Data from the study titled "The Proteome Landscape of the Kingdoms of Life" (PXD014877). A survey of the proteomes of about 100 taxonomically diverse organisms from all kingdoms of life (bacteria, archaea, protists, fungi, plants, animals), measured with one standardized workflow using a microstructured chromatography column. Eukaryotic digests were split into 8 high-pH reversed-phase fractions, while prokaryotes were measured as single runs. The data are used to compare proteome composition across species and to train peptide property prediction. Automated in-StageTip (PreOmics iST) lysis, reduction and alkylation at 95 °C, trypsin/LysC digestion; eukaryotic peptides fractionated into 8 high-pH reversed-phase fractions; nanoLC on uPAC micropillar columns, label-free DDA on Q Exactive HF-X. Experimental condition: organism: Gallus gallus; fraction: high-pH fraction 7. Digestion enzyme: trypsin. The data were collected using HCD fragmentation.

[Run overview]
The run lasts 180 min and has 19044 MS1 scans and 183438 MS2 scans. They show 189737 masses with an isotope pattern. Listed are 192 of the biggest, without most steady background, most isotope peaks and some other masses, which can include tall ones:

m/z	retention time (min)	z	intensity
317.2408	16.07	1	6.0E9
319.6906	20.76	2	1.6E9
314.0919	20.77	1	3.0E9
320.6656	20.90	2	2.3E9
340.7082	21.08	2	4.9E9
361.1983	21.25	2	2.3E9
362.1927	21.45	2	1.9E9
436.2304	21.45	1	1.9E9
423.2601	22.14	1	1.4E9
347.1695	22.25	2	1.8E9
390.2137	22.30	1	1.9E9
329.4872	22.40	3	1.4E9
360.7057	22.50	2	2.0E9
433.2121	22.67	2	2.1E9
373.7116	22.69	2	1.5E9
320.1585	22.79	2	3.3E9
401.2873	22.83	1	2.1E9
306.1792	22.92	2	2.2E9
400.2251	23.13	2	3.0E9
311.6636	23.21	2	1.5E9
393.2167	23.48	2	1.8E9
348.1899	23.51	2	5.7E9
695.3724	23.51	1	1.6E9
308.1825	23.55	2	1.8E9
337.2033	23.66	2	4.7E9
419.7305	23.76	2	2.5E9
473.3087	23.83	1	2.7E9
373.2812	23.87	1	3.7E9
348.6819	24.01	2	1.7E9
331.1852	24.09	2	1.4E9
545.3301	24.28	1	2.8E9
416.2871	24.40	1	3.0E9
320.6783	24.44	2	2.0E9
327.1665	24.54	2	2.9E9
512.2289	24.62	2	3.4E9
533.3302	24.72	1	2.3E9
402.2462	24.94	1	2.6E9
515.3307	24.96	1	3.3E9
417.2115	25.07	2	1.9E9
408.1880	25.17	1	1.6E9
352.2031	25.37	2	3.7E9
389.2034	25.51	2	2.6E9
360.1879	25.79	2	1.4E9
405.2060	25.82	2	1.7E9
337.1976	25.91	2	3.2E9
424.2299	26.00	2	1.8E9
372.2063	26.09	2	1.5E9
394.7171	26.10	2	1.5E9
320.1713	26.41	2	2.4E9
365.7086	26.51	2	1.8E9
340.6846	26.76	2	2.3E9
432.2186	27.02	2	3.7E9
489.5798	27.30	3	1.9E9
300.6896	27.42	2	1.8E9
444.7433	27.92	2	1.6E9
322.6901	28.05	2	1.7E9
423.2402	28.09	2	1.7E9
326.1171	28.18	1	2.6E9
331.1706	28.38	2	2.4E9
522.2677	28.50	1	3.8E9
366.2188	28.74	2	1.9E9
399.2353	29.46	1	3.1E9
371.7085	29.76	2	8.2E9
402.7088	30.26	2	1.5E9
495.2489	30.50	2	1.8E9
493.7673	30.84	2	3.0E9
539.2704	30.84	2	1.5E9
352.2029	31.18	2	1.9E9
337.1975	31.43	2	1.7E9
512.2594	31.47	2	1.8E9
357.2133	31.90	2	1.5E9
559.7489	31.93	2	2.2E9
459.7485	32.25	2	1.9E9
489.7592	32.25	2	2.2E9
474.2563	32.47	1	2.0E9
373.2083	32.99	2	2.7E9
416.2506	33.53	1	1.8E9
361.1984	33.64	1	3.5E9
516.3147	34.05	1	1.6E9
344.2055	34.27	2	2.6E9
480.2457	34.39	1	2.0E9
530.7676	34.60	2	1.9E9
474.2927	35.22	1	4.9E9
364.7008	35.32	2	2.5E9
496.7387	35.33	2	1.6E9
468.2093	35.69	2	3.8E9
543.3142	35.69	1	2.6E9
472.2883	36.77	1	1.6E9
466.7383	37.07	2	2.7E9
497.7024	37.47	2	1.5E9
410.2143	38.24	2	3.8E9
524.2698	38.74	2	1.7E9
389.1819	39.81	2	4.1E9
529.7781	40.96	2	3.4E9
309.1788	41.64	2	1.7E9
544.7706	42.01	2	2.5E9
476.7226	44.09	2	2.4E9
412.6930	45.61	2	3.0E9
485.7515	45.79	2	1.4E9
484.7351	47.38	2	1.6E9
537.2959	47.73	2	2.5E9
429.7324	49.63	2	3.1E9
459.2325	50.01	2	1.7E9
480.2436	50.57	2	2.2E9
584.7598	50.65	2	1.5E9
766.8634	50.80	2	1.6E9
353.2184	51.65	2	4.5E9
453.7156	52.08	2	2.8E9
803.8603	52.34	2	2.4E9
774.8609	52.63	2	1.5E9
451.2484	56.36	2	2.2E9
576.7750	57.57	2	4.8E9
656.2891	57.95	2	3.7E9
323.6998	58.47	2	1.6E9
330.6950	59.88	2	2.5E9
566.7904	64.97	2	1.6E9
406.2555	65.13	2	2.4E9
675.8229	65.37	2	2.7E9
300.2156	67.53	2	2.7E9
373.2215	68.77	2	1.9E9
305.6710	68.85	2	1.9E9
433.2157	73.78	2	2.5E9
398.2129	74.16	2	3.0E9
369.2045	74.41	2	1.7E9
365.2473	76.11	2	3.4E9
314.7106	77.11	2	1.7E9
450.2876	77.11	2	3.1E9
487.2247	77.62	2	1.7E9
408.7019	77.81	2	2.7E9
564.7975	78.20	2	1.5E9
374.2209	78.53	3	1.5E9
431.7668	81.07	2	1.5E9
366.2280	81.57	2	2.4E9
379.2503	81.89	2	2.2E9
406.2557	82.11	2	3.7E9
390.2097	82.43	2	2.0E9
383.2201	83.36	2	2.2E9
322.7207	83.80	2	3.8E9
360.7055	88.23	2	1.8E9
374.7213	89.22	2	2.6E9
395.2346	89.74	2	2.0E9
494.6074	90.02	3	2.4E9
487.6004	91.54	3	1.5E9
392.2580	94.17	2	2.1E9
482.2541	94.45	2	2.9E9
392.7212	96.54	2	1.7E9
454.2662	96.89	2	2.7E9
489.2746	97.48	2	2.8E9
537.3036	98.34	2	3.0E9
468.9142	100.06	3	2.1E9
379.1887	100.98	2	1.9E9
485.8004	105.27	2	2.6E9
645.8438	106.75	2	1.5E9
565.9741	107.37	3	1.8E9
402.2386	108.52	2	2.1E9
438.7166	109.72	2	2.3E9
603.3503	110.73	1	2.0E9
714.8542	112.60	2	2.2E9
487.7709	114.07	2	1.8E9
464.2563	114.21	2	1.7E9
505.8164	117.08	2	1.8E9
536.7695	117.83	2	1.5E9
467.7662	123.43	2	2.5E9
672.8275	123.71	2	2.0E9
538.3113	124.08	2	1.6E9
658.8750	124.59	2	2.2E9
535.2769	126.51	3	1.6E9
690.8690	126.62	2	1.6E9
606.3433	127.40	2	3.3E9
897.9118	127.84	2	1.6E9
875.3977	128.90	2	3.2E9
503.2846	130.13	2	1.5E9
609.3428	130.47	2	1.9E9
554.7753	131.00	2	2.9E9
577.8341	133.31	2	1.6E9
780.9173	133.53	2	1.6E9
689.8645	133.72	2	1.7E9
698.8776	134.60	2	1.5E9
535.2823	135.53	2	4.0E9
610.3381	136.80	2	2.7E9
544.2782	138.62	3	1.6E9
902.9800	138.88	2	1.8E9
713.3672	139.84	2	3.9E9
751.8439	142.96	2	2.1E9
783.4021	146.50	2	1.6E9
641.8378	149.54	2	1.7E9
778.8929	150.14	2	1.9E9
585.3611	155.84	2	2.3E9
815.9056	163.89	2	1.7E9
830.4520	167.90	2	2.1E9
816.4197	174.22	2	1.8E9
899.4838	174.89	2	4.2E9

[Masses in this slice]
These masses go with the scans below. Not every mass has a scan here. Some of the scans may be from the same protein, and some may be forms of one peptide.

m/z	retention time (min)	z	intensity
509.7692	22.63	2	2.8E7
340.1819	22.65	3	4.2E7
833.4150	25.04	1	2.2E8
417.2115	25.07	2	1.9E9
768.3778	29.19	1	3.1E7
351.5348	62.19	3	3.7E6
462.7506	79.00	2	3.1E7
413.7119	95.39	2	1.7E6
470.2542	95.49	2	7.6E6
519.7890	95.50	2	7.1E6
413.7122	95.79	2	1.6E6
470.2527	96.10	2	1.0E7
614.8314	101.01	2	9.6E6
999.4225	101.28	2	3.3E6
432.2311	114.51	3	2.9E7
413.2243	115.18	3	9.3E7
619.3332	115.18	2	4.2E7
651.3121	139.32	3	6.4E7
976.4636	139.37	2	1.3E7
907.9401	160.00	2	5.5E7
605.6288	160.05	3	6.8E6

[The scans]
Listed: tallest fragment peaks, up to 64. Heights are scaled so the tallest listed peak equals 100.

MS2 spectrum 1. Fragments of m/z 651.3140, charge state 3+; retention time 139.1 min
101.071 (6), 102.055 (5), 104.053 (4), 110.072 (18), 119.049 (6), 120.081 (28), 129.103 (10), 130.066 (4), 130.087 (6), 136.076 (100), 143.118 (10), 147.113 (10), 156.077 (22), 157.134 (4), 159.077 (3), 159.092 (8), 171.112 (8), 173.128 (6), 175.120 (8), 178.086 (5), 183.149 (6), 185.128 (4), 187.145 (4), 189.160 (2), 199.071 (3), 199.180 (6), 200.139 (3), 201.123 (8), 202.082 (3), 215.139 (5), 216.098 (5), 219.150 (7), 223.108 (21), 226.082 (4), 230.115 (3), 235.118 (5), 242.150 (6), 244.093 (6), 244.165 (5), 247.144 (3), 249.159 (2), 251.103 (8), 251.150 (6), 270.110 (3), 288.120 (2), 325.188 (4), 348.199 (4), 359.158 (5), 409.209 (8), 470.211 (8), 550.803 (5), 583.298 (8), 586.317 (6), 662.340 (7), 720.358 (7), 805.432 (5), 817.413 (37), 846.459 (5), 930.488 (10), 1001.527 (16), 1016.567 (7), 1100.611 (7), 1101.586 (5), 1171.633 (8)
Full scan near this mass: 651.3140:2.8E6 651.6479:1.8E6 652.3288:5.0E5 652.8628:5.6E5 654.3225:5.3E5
Marked peaks: imm. Q at 101.071 | imm. E at 102.055 | imm. H at 110.072 | imm. Y at 136.076 | internal-AV-CO at 143.118 | y1 at 156.077 | internal-AL-CO at 157.134 | imm. W at 159.092 | internal-AV at 171.112 | internal-AL at 185.128 | internal-SN at 202.082 | internal-NE-CO at 216.098 | a2 at 223.108 | internal-NE-H2O at 226.082 | internal-PH at 235.118 | internal-AAV at 242.150 | internal-NE at 244.093 | b2 at 251.103 | internal-HL at 251.150 | internal-DTA-H2O at 270.110 | internal-DTA at 288.120 | internal-DTAA at 359.158 | y6^2+ at 409.209 | y3 at 470.211 | y9^2+ at 550.803 | y4 at 583.298 | y10^2+ at 586.317 | internal-PHLWQ at 662.340 | y5 at 720.358 | y6 at 817.413 | y7 at 930.488 | y8 at 1001.527 | y9 at 1100.611 | y10 at 1171.633
Interpretation: YSNEDTAAVALPHLWQH
Conf.: 0.99

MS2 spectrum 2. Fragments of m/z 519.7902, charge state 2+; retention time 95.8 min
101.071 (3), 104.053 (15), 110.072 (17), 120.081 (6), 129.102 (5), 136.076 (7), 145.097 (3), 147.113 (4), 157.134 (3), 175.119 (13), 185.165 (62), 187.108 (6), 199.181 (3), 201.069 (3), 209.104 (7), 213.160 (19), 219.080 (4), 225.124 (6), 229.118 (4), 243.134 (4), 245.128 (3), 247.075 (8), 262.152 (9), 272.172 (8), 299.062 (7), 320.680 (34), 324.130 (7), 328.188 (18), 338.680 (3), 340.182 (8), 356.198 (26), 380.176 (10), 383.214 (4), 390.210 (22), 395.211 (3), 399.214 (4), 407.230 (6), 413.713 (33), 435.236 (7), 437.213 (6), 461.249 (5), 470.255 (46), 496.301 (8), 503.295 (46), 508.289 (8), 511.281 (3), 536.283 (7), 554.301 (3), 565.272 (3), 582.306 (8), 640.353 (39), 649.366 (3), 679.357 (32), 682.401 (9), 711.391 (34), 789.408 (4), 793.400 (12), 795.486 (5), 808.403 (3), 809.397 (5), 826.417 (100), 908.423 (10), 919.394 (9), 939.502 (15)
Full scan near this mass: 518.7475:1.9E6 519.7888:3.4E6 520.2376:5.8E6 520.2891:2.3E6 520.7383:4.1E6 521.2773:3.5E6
Marked peaks: imm. Q at 101.071 | imm. H at 110.072 | y1 at 175.119 | a2 at 185.165 | internal-AH at 209.104 | b2 at 213.160 | internal-LD at 229.118 | y2-NH3 at 245.128 | y2 at 262.152 | y5^2+ at 320.680 | internal-DAH at 324.130 | b3 at 328.188 | y6^2+ at 356.198 | y3 at 390.210 | y7^2+ at 413.713 | internal-LDAH at 437.213 | y8-H2O^2+ at 461.249 | y8^2+ at 470.255 | y4 at 503.295 | a5 at 508.289 | prec-NH3^2+ at 511.281 | b5 at 536.283 | y5 at 640.353 | b6 at 649.366 | y6 at 711.391 | y7-H2O at 808.403 | y7-NH3 at 809.397 | y7 at 826.417 | y8 at 939.502
Interpretation: VLDAHLQSR
Conf.: 0.99

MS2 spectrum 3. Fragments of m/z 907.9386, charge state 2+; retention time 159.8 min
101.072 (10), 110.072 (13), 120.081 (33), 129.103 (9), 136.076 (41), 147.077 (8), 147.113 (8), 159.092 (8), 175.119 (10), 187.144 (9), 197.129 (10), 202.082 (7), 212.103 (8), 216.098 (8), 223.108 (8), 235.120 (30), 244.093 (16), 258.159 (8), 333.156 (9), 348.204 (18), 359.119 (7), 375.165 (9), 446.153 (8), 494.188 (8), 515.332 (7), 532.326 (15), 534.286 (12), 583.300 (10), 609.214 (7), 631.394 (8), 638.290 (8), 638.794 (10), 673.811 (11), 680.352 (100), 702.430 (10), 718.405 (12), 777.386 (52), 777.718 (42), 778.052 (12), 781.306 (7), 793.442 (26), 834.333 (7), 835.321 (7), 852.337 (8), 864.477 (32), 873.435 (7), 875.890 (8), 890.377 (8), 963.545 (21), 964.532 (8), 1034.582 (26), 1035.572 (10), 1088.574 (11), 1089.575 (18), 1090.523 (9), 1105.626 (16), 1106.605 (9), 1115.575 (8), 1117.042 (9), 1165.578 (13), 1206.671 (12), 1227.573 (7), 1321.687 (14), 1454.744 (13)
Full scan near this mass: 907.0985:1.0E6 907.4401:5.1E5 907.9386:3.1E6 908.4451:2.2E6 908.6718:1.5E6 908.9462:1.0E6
Relative to scan 1, this peptide measures about 137.06 Da lighter. Shifted by that mass: that scan's y3 to 333.156 (y2 here), y5 to 583.300 (y4 here), y6 to 680.352 (y5 here), y7 to 793.442 (y6 here), y8 to 864.477 (y7 here).
Marked peaks: imm. Q at 101.072 | imm. H at 110.072 | imm. Y at 136.076 | y1 at 147.077 | imm. W at 159.092 | internal-SN at 202.082 | internal-NE-CO at 216.098 | a2 at 223.108 | internal-PH at 235.120 | internal-NE at 244.093 | y2 at 333.156 | internal-LPH at 348.204 | internal-NED at 359.119 | internal-SNED at 446.153 | b4 at 494.188 | internal-PHLW at 534.286 | y4 at 583.300 | b5 at 609.214 | y5 at 680.352 | b7 at 781.306 | y6 at 793.442 | b8-H2O at 834.333 | b8-NH3 at 835.321 | b8 at 852.337 | y7 at 864.477 | y8 at 963.545 | y9 at 1034.582 | y10-NH3 at 1088.574 | y10 at 1105.626 | y11 at 1206.671 | y12 at 1321.687
Interpretation: YSNEDTAAVALPHLWQ
Conf.: 0.99

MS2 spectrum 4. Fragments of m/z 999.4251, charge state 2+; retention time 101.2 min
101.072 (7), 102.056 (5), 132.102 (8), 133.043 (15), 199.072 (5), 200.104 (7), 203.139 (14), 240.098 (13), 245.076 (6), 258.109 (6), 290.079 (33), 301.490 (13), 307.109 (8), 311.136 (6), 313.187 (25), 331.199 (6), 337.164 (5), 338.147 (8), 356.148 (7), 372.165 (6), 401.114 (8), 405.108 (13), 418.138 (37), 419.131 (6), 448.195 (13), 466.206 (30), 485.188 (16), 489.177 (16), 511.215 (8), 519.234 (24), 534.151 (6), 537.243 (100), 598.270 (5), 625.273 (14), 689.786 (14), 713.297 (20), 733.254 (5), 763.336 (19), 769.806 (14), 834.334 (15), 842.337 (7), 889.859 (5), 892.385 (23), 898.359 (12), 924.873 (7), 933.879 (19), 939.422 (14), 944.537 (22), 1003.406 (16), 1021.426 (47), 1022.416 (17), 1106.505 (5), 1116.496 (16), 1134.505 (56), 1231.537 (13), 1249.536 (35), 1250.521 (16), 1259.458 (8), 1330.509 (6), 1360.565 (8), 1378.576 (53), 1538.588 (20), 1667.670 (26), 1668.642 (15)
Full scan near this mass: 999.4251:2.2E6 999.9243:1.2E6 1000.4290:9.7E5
Marked peaks: imm. Q at 101.072 | a1 at 102.056 | y1 at 132.102 | imm. C(cam) at 133.043 | internal-QA at 200.104 | y2 at 203.139 | internal-EQ-H2O at 240.098 | internal-DE at 245.076 | internal-EQ at 258.109 | internal-EC[+57.0215] at 290.079 | y3-H2O at 313.187 | y3 at 331.199 | internal-AHGA at 337.164 | b3 at 338.147 | internal-PEE at 356.148 | internal-DEC[+57.0215] at 405.108 | internal-C[+57.0215]EQ at 418.138 | b5-H2O at 448.195 | b5 at 466.206 | internal-PEEE at 485.188 | internal-C[+57.0215]EQA at 489.177 | b10^2+ at 511.215 | b6-H2O at 519.234 | internal-DEC[+57.0215]E at 534.151 | b6 at 537.243 | internal-PEEEL at 598.270 | b12^2+ at 625.273 | b13^2+ at 689.786 | internal-PEEELD at 713.297 | b8 at 763.336 | b14^2+ at 769.806 | b15^2+ at 834.334 | b16-NH3^2+ at 889.859 | b9 at 892.385 | b16^2+ at 898.359 | b17-H2O^2+ at 924.873 | b17^2+ at 933.879 | b10-H2O at 1003.406 | b10 at 1021.426 | b11-H2O at 1116.496 | b11 at 1134.505 | b12-H2O at 1231.537 | b12 at 1249.536 | b13-H2O at 1360.565 | b13 at 1378.576 | b15 at 1667.670
Interpretation: EAHGAAPEEELDEC[+57.0215]EQAL
Conf.: 0.99

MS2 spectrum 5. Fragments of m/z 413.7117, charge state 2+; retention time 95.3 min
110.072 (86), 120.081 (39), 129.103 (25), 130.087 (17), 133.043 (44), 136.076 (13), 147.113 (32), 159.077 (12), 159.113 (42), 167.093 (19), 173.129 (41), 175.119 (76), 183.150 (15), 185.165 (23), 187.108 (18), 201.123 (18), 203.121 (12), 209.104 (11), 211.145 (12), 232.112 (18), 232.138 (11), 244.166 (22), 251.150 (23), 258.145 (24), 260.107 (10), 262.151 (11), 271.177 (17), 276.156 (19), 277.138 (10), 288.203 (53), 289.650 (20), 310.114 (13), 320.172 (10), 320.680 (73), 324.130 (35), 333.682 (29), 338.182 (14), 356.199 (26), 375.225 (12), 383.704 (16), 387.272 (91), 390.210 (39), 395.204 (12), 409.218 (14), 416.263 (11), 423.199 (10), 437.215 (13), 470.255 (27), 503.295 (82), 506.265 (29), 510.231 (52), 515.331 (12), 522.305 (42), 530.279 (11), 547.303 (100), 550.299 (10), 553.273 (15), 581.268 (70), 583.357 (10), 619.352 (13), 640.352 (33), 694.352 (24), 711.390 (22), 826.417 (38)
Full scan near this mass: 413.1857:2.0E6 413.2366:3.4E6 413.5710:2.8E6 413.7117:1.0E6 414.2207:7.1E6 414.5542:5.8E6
Compared with scan 2, this peptide measures about 212.16 Da lighter. Recurring here: that scan's y1, y2, y3, y4, y5, y5^2+, y6 and y6^2+. Shifted by that mass: scan 2's b5 to 324.130 (b3 here), b6 to 437.215 (b4 here).
Marked peaks: imm. H at 110.072 | a2 at 159.077 | y1 at 175.119 | y2 at 262.151 | y5^2+ at 320.680 | b3 at 324.130 | y6^2+ at 356.199 | y3 at 390.210 | a4 at 409.218 | b4 at 437.215 | y4 at 503.295 | y5 at 640.352 | y6 at 711.390 | prec at 826.417
Interpretation: DAHLQSR
Conf.: 0.99

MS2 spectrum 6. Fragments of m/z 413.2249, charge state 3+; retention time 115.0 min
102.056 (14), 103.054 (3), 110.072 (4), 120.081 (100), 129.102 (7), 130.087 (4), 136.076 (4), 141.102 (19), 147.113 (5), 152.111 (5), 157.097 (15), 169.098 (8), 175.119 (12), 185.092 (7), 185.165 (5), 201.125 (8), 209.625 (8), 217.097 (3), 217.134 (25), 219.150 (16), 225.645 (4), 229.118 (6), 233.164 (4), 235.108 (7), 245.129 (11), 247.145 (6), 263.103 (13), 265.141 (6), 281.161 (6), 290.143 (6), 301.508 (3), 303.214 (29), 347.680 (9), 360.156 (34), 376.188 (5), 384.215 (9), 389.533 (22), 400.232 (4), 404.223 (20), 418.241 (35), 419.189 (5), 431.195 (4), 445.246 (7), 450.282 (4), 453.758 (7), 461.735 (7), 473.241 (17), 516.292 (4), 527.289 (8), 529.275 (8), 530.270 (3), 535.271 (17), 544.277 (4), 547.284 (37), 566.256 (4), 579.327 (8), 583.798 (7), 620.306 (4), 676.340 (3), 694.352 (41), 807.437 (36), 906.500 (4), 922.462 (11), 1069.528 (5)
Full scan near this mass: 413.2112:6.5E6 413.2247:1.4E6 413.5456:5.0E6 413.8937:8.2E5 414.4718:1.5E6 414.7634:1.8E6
Marked peaks: imm. E at 102.056 | imm. F at 120.081 | y2^2+ at 152.111 | a2 at 157.097 | y1 at 175.119 | b2 at 185.092 | internal-LD-CO at 201.125 | y3-NH3^2+ at 217.134 | internal-FV-CO at 219.150 | y3^2+ at 225.645 | internal-LD at 229.118 | internal-PF at 245.129 | internal-FV at 247.145 | y4-H2O^2+ at 281.161 | y2 at 303.214 | y5^2+ at 347.680 | y9^3+ at 384.215 | y6^2+ at 404.223 | y7-NH3^2+ at 445.246 | y3 at 450.282 | y7^2+ at 453.758 | y8^2+ at 527.289 | y4 at 579.327 | y5-H2O at 676.340 | y5 at 694.352 | y6 at 807.437 | y7 at 906.500
Interpretation: SPFVLDEFKR
Conf.: 0.99

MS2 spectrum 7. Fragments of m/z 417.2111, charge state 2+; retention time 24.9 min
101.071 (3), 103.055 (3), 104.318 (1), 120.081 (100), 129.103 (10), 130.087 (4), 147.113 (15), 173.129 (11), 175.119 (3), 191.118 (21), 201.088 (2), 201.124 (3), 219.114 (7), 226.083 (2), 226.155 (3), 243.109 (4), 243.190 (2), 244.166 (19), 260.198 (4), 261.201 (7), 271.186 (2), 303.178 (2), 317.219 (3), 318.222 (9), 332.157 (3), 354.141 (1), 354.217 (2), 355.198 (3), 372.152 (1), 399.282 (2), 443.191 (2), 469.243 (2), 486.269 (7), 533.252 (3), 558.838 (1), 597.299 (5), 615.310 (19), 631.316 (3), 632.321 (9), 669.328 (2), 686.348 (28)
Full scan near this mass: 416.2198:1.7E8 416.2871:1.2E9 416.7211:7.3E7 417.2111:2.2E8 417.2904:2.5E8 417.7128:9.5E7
Marked peaks: imm. Q at 101.071 | imm. F at 120.081 | y1-H2O at 129.103 | y1-NH3 at 130.087 | y1 at 147.113 | a2 at 191.118 | internal-AE at 201.088 | b2 at 219.114 | y2-H2O at 226.155 | internal-NQ at 243.109 | y2 at 244.166 | internal-ENQ-H2O at 354.141 | y3-H2O at 354.217 | y3-NH3 at 355.198 | internal-ENQ at 372.152 | internal-AENQ at 443.191 | y4-NH3 at 469.243 | y4 at 486.269 | y5-H2O at 597.299 | y5 at 615.310 | y6-NH3 at 669.328 | y6 at 686.348
Interpretation: FAENQPK
Conf.: 0.99

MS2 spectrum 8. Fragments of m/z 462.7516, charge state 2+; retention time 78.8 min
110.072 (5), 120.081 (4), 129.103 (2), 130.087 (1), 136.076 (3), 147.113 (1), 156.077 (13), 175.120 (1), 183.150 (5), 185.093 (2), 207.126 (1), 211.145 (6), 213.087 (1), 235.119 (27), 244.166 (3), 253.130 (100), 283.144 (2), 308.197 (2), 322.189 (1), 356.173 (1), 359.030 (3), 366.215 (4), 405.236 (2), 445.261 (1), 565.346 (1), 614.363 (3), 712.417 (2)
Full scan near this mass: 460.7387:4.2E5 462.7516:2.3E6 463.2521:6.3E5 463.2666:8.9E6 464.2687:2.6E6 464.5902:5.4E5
Marked peaks: imm. H at 110.072 | imm. F at 120.081 | y1-H2O at 129.103 | y1-NH3 at 130.087 | y1 at 147.113 | a2 at 185.093 | b2 at 213.087 | y2 at 244.166 | y7^2+ at 405.236 | y5 at 565.346 | y6 at 712.417
Interpretation: DPFAHLPK
Conf.: 0.80
Competing matches: DPFAPLHK [0.05]
Different peptides fit this precursor.

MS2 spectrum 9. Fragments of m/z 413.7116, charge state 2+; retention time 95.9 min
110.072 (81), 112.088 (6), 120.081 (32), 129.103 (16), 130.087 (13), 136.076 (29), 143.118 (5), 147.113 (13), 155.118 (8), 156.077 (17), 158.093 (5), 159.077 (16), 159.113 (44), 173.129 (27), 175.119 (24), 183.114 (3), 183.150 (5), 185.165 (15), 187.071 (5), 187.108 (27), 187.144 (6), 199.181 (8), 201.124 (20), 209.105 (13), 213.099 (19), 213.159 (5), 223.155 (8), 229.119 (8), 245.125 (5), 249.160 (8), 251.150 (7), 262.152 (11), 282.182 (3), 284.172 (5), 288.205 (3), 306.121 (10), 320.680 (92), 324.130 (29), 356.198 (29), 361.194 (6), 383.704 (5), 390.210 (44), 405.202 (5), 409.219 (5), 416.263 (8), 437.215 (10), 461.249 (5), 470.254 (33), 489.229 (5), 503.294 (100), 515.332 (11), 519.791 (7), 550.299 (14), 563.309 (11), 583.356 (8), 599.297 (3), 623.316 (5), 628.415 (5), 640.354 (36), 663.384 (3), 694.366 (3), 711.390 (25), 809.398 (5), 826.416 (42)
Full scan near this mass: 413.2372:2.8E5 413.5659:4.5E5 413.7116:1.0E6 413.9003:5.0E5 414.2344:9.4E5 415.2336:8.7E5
The same precursor as scan 5. Recurring here: scan 5's y1, y2, y3, y4, y5, y5^2+, y6 and y6^2+.
Marked peaks: imm. H at 110.072 | imm. R-NH3 at 112.088 | y1-NH3 at 158.093 | a2 at 159.077 | y1 at 175.119 | b2 at 187.071 | internal-AH at 209.105 | internal-HL-CO at 223.155 | y2-NH3 at 245.125 | internal-HL at 251.150 | y2 at 262.152 | b3-H2O at 306.121 | y5^2+ at 320.680 | b3 at 324.130 | y6^2+ at 356.198 | y3 at 390.210 | prec-NH3^2+ at 405.202 | a4 at 409.219 | b4 at 437.215 | y4 at 503.294 | y5 at 640.354 | y6-NH3 at 694.366 | y6 at 711.390 | prec at 826.416
Interpretation: DAHLQSR
Conf.: 0.99

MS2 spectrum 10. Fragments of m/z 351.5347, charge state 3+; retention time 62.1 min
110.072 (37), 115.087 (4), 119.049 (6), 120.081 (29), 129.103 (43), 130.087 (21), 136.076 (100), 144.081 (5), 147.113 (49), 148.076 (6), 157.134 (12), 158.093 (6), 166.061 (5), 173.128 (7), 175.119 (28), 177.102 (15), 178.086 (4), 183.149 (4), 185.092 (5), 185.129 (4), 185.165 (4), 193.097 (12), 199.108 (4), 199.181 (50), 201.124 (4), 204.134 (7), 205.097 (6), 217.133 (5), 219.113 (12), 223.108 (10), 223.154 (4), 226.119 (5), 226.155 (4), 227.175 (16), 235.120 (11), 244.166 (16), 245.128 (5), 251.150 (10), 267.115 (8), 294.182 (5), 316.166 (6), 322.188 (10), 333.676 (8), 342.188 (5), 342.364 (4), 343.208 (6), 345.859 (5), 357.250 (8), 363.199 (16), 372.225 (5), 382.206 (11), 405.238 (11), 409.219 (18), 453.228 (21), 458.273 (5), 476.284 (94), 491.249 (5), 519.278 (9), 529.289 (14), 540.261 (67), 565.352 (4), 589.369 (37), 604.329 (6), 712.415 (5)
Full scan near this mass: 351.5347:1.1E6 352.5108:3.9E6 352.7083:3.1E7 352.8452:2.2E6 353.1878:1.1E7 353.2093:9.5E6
Marked peaks: imm. H at 110.072 | imm. F at 120.081 | y1-H2O at 129.103 | y1-NH3 at 130.087 | y1 at 147.113 | b2-H2O at 226.119 | y2-H2O at 226.155 | y2 at 244.166 | prec-NH3^3+ at 345.859 | y3 at 357.250 | y7^2+ at 405.238 | y5 at 565.352 | y6 at 712.415
Interpretation: KDPFAHLPK
Conf.: 0.99

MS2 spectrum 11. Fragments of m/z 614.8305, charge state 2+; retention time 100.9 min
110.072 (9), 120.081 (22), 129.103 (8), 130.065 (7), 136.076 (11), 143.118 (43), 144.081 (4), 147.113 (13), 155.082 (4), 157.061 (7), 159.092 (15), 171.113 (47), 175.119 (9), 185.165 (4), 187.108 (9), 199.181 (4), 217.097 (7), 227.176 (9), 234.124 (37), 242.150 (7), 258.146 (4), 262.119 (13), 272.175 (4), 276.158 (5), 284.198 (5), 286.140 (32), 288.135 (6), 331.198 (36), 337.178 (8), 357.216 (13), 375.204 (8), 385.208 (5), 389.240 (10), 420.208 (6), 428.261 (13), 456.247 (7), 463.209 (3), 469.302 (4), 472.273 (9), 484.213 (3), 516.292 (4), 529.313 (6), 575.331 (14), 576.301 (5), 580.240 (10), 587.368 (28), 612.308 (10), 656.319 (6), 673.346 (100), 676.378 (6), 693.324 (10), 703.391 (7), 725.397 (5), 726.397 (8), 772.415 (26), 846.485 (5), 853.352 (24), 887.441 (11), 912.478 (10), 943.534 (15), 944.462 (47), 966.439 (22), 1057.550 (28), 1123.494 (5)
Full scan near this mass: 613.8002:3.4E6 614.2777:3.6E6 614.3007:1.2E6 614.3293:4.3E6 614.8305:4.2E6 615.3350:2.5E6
Marked peaks: a2 at 143.118 | b2 at 171.113 | y1 at 175.119 | b3 at 284.198 | internal-LGD at 286.140 | y5^2+ at 337.178 | internal-VLGD at 385.208 | b5 at 456.247 | y3 at 463.209 | y5-NH3 at 656.319 | y5 at 673.346 | y6 at 772.415 | y7 at 887.441 | y8 at 944.462 | y9 at 1057.550
Interpretation: AVLGDVPLC[+57.0215]QR isolated at M+1
Conf.: 0.99

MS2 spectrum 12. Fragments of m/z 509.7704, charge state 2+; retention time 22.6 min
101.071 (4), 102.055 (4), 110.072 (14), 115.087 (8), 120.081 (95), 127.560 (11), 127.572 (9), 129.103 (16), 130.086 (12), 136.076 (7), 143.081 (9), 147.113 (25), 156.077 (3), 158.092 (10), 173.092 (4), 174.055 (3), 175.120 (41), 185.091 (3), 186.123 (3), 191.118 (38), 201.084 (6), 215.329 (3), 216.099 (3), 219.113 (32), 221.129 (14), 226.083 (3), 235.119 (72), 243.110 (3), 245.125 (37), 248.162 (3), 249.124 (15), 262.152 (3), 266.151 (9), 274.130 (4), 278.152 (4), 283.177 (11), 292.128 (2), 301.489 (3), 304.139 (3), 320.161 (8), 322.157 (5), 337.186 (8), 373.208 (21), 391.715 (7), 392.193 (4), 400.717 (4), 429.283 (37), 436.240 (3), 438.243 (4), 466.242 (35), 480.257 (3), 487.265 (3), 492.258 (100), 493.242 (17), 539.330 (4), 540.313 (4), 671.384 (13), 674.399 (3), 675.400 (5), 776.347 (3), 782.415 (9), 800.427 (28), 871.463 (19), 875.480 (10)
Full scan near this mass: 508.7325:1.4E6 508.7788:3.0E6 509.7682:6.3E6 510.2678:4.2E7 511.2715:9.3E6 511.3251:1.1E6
Against scan 7, the neutral mass is about 185.12 Da heavier. Shared peaks include that scan's b2 and y1. Moved by the same mass: that scan's y2 to 429.283 (y3 here), y4 to 671.384 (y5 here), y5 to 800.427 (y6 here), y6 to 871.463 (y7 here).
Marked peaks: imm. Q at 101.071 | imm. E at 102.055 | imm. F at 120.081 | y1-H2O at 129.103 | y1-NH3 at 130.086 | y1 at 147.113 | a2 at 191.118 | b2 at 219.113 | a3 at 320.161 | y6-H2O^2+ at 391.715 | y6^2+ at 400.717 | y3 at 429.283 | y7^2+ at 436.240 | y4-H2O at 539.330 | y4-NH3 at 540.313 | y5 at 671.384 | y6-H2O at 782.415 | y6 at 800.427 | y7 at 871.463
Interpretation: FAENQPK[+57.0215]K
Conf.: 0.75

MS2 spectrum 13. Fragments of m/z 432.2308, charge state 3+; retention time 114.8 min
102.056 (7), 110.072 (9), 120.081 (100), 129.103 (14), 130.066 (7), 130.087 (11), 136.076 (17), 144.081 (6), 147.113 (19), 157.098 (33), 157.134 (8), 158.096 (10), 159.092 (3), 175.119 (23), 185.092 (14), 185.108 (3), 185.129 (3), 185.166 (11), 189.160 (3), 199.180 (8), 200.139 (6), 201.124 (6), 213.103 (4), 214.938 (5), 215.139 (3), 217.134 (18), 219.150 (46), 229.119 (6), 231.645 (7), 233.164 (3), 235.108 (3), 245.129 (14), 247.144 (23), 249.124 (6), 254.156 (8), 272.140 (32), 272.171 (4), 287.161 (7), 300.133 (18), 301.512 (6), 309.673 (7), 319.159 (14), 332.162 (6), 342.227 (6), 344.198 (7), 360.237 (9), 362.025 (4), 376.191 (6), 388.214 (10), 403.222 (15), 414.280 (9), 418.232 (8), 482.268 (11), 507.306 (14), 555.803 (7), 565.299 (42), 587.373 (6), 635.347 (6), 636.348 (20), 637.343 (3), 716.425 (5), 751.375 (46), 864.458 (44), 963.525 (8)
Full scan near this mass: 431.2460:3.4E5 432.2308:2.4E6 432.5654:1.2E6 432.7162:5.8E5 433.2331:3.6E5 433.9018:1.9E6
Relative to scan 6, this peptide measures about 57.02 Da heavier. The peaks in common include that scan's b2 and y1. Shifted by that mass, divided by the ion's charge: that scan's y2 to 360.237, y3 to 507.306, y3^2+ to 254.156, y4 to 636.348, y5 to 751.375.
Marked peaks: imm. E at 102.056 | imm. F at 120.081 | a2 at 157.098 | y1 at 175.119 | b2 at 185.092 | internal-LD-CO at 201.124 | internal-PF-CO at 217.134 | internal-FV-CO at 219.150 | internal-LD at 229.119 | internal-PF at 245.129 | internal-FV at 247.144 | y3^2+ at 254.156 | y4-H2O^2+ at 309.673 | b3 at 332.162 | y2-H2O at 342.227 | internal-PFV at 344.198 | y2 at 360.237 | y5^2+ at 376.191 | y9^3+ at 403.222 | y7^2+ at 482.268 | y3 at 507.306 | y8^2+ at 555.803 | y4 at 636.348 | y5 at 751.375 | y6 at 864.458 | y7 at 963.525
Interpretation: SPFVLDEFK[+57.0215]R
Conf.: 0.90

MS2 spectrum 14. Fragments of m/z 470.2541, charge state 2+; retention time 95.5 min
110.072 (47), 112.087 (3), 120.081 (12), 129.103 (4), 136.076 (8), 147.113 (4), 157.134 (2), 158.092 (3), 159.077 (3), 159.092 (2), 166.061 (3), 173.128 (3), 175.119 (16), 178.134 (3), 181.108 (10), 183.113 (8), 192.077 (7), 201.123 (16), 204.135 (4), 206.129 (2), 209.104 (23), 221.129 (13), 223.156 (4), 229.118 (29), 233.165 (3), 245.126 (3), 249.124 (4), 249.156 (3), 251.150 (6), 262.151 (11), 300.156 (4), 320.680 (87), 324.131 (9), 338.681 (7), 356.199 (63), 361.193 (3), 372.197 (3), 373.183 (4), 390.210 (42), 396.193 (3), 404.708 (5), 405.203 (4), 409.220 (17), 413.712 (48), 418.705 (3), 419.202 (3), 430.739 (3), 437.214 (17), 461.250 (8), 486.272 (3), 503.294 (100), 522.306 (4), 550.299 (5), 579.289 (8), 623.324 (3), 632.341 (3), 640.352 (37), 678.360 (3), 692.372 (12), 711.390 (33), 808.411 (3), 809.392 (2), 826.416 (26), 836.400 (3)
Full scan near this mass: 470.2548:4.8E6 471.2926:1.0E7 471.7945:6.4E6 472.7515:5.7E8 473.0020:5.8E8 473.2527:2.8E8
Relative to scan 2, the neutral mass is about 99.07 Da lighter. The two peak together, so the shorter may have broken off the longer in the ion source. The peaks in common include that scan's y3, y4, y5, y5^2+, y6, y6^2+, y7 and y7^2+. Shifted by that mass: scan 2's b3 to 229.118 (b2 here), b5 to 437.214 (b4 here), b6 to 550.299 (b5 here).
Marked peaks: imm. H at 110.072 | imm. R-NH3 at 112.087 | y1-NH3 at 158.092 | y1 at 175.119 | internal-AH-CO at 181.108 | a2 at 201.123 | internal-AH at 209.104 | internal-HL-CO at 223.156 | b2 at 229.118 | y2-NH3 at 245.126 | internal-HL at 251.150 | y2 at 262.151 | b3 at 300.156 | y5^2+ at 320.680 | internal-DAH at 324.131 | y6^2+ at 356.199 | y3-H2O at 372.197 | y3-NH3 at 373.183 | y3 at 390.210 | y7-H2O^2+ at 404.708 | y7-NH3^2+ at 405.203 | a4 at 409.220 | y7^2+ at 413.712 | b4-H2O at 419.202 | b4 at 437.214 | prec-H2O^2+ at 461.250 | y4-NH3 at 486.272 | y4 at 503.294 | a5 at 522.306 | b5 at 550.299 | y5-NH3 at 623.324 | y5 at 640.352 | b6 at 678.360 | y6 at 711.390 | y7-H2O at 808.411 | y7-NH3 at 809.392 | y7 at 826.416
Interpretation: LDAHLQSR
Conf.: 0.95

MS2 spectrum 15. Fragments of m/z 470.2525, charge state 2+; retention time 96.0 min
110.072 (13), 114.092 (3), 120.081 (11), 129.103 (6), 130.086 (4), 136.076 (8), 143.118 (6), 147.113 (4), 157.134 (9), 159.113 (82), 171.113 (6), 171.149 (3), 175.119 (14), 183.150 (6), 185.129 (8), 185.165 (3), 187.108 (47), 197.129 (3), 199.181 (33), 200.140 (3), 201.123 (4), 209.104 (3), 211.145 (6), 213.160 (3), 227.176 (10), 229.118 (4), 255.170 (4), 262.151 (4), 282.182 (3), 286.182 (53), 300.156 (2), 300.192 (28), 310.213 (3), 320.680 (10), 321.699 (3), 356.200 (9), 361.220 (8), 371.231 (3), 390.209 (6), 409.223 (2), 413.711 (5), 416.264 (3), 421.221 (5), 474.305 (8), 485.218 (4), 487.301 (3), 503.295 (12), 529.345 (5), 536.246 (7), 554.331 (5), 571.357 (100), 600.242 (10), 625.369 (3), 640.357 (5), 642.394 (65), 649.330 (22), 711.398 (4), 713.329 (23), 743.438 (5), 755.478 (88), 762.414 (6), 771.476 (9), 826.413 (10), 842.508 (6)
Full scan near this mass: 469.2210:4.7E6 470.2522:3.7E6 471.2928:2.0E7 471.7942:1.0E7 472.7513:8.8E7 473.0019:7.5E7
The same precursor as scan 14. Shared peaks include that scan's y3, y4, y5, y5^2+, y6, y6^2+, y7 and y7^2+.
Marked peaks: imm. H at 110.072 | y1 at 175.119 | a2 at 201.123 | b2 at 229.118 | y2 at 262.151 | b3 at 300.156 | y5^2+ at 320.680 | y6^2+ at 356.200 | y3 at 390.209 | y7^2+ at 413.711 | y4 at 503.295 | y5 at 640.357 | y6 at 711.398 | y7 at 826.413
Interpretation: LDAHLQSR
Conf.: 0.85

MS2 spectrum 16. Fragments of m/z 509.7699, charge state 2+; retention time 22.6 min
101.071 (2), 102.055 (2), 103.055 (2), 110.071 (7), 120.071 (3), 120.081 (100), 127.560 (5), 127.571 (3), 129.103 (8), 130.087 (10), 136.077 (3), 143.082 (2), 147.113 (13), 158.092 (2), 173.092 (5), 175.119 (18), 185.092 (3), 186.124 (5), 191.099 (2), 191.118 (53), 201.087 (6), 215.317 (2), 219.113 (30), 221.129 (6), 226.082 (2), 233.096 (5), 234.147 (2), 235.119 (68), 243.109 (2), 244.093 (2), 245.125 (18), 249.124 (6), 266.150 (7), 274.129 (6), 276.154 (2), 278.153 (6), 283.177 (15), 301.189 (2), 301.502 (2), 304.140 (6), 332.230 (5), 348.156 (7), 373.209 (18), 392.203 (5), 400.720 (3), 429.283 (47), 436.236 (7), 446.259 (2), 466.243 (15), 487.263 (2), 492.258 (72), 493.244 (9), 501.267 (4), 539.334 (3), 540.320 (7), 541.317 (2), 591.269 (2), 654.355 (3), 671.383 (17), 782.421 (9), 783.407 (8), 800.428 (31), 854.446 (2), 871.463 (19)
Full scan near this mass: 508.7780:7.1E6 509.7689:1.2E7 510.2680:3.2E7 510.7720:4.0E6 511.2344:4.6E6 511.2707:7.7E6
Relative to scan 7, the neutral mass is about 185.12 Da heavier. The peaks in common include scan 7's b2 and y1. Shifted by that mass: that scan's y2 to 429.283 (y3 here), y4 to 671.383 (y5 here), y5 to 800.428 (y6 here), y6 to 871.463 (y7 here).
Marked peaks: imm. Q at 101.071 | imm. E at 102.055 | imm. F at 120.081 | y1-H2O at 129.103 | y1-NH3 at 130.087 | y1 at 147.113 | internal-AE-CO at 173.092 | a2 at 191.118 | internal-AE at 201.087 | b2 at 219.113 | internal-EN-H2O at 226.082 | internal-NQ at 243.109 | internal-EN at 244.093 | internal-PK[+57.0215] at 283.177 | y2 at 332.230 | b3 at 348.156 | y6-NH3^2+ at 392.203 | y6^2+ at 400.720 | y3 at 429.283 | y7^2+ at 436.236 | y4-H2O at 539.334 | y4-NH3 at 540.320 | y5-NH3 at 654.355 | y5 at 671.383 | y6-H2O at 782.421 | y6-NH3 at 783.407 | y6 at 800.428 | y7-NH3 at 854.446 | y7 at 871.463
Interpretation: FAENQPK[+57.0215]K
Conf.: 0.90

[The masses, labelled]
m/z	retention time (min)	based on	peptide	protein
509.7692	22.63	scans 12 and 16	FAENQPK[+57.0215]K	Eukaryotic translation elongation factor 1 gamma (A0A8V0X0T8)
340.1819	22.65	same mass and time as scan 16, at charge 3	FAENQPK[+57.0215]K	Eukaryotic translation elongation factor 1 gamma (A0A8V0X0T8)
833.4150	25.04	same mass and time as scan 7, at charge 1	FAENQPK	Eukaryotic translation elongation factor 1 gamma (A0A8V0X0T8)
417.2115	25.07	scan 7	FAENQPK	Eukaryotic translation elongation factor 1 gamma (A0A8V0X0T8)
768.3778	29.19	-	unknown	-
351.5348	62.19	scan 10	KDPFAHLPK	Eukaryotic translation elongation factor 1 gamma (A0A8V0X0T8)
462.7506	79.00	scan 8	DPFAHLPK (uncertain)	Eukaryotic translation elongation factor 1 gamma (A0A8V0X0T8), if the peptide is right
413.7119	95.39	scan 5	DAHLQSR	Eukaryotic translation elongation factor 1 gamma (A0A8V0X0T8)
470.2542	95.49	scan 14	LDAHLQSR	Eukaryotic translation elongation factor 1 gamma (A0A8V0X0T8)
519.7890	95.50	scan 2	VLDAHLQSR	Eukaryotic translation elongation factor 1 gamma (A0A8V0X0T8)
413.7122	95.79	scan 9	DAHLQSR	Eukaryotic translation elongation factor 1 gamma (A0A8V0X0T8)
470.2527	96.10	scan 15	LDAHLQSR	Eukaryotic translation elongation factor 1 gamma (A0A8V0X0T8)
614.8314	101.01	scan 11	AVLGDVPLC[+57.0215]QR isolated at M+1	Eukaryotic translation elongation factor 1 gamma (A0A8V0X0T8)
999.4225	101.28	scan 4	EAHGAAPEEELDEC[+57.0215]EQAL	Eukaryotic translation elongation factor 1 gamma (A0A8V0X0T8)
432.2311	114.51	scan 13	SPFVLDEFK[+57.0215]R	Eukaryotic translation elongation factor 1 gamma (A0A8V0X0T8)
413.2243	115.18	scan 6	SPFVLDEFKR	Eukaryotic translation elongation factor 1 gamma (A0A8V0X0T8)
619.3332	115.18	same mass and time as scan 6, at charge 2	SPFVLDEFKR	Eukaryotic translation elongation factor 1 gamma (A0A8V0X0T8)
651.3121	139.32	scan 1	YSNEDTAAVALPHLWQH	Eukaryotic translation elongation factor 1 gamma (A0A8V0X0T8)
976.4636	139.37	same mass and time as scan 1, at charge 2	YSNEDTAAVALPHLWQH	Eukaryotic translation elongation factor 1 gamma (A0A8V0X0T8)
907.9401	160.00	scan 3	YSNEDTAAVALPHLWQ	Eukaryotic translation elongation factor 1 gamma (A0A8V0X0T8)
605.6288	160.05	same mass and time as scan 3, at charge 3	YSNEDTAAVALPHLWQ	Eukaryotic translation elongation factor 1 gamma (A0A8V0X0T8)

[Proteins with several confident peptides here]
- Scans 1, 2, 3, 4, 5, 6, 7, 9, 10, 11, 13, 14, 15 and 16: 11 peptides of Eukaryotic translation elongation factor 1 gamma (A0A8V0X0T8). These scans cover residues 228-236, 289-299, 308-315, 344-361, 368-386 and 388-404 of its 528 residues. Scans 8 and 12 may belong here too.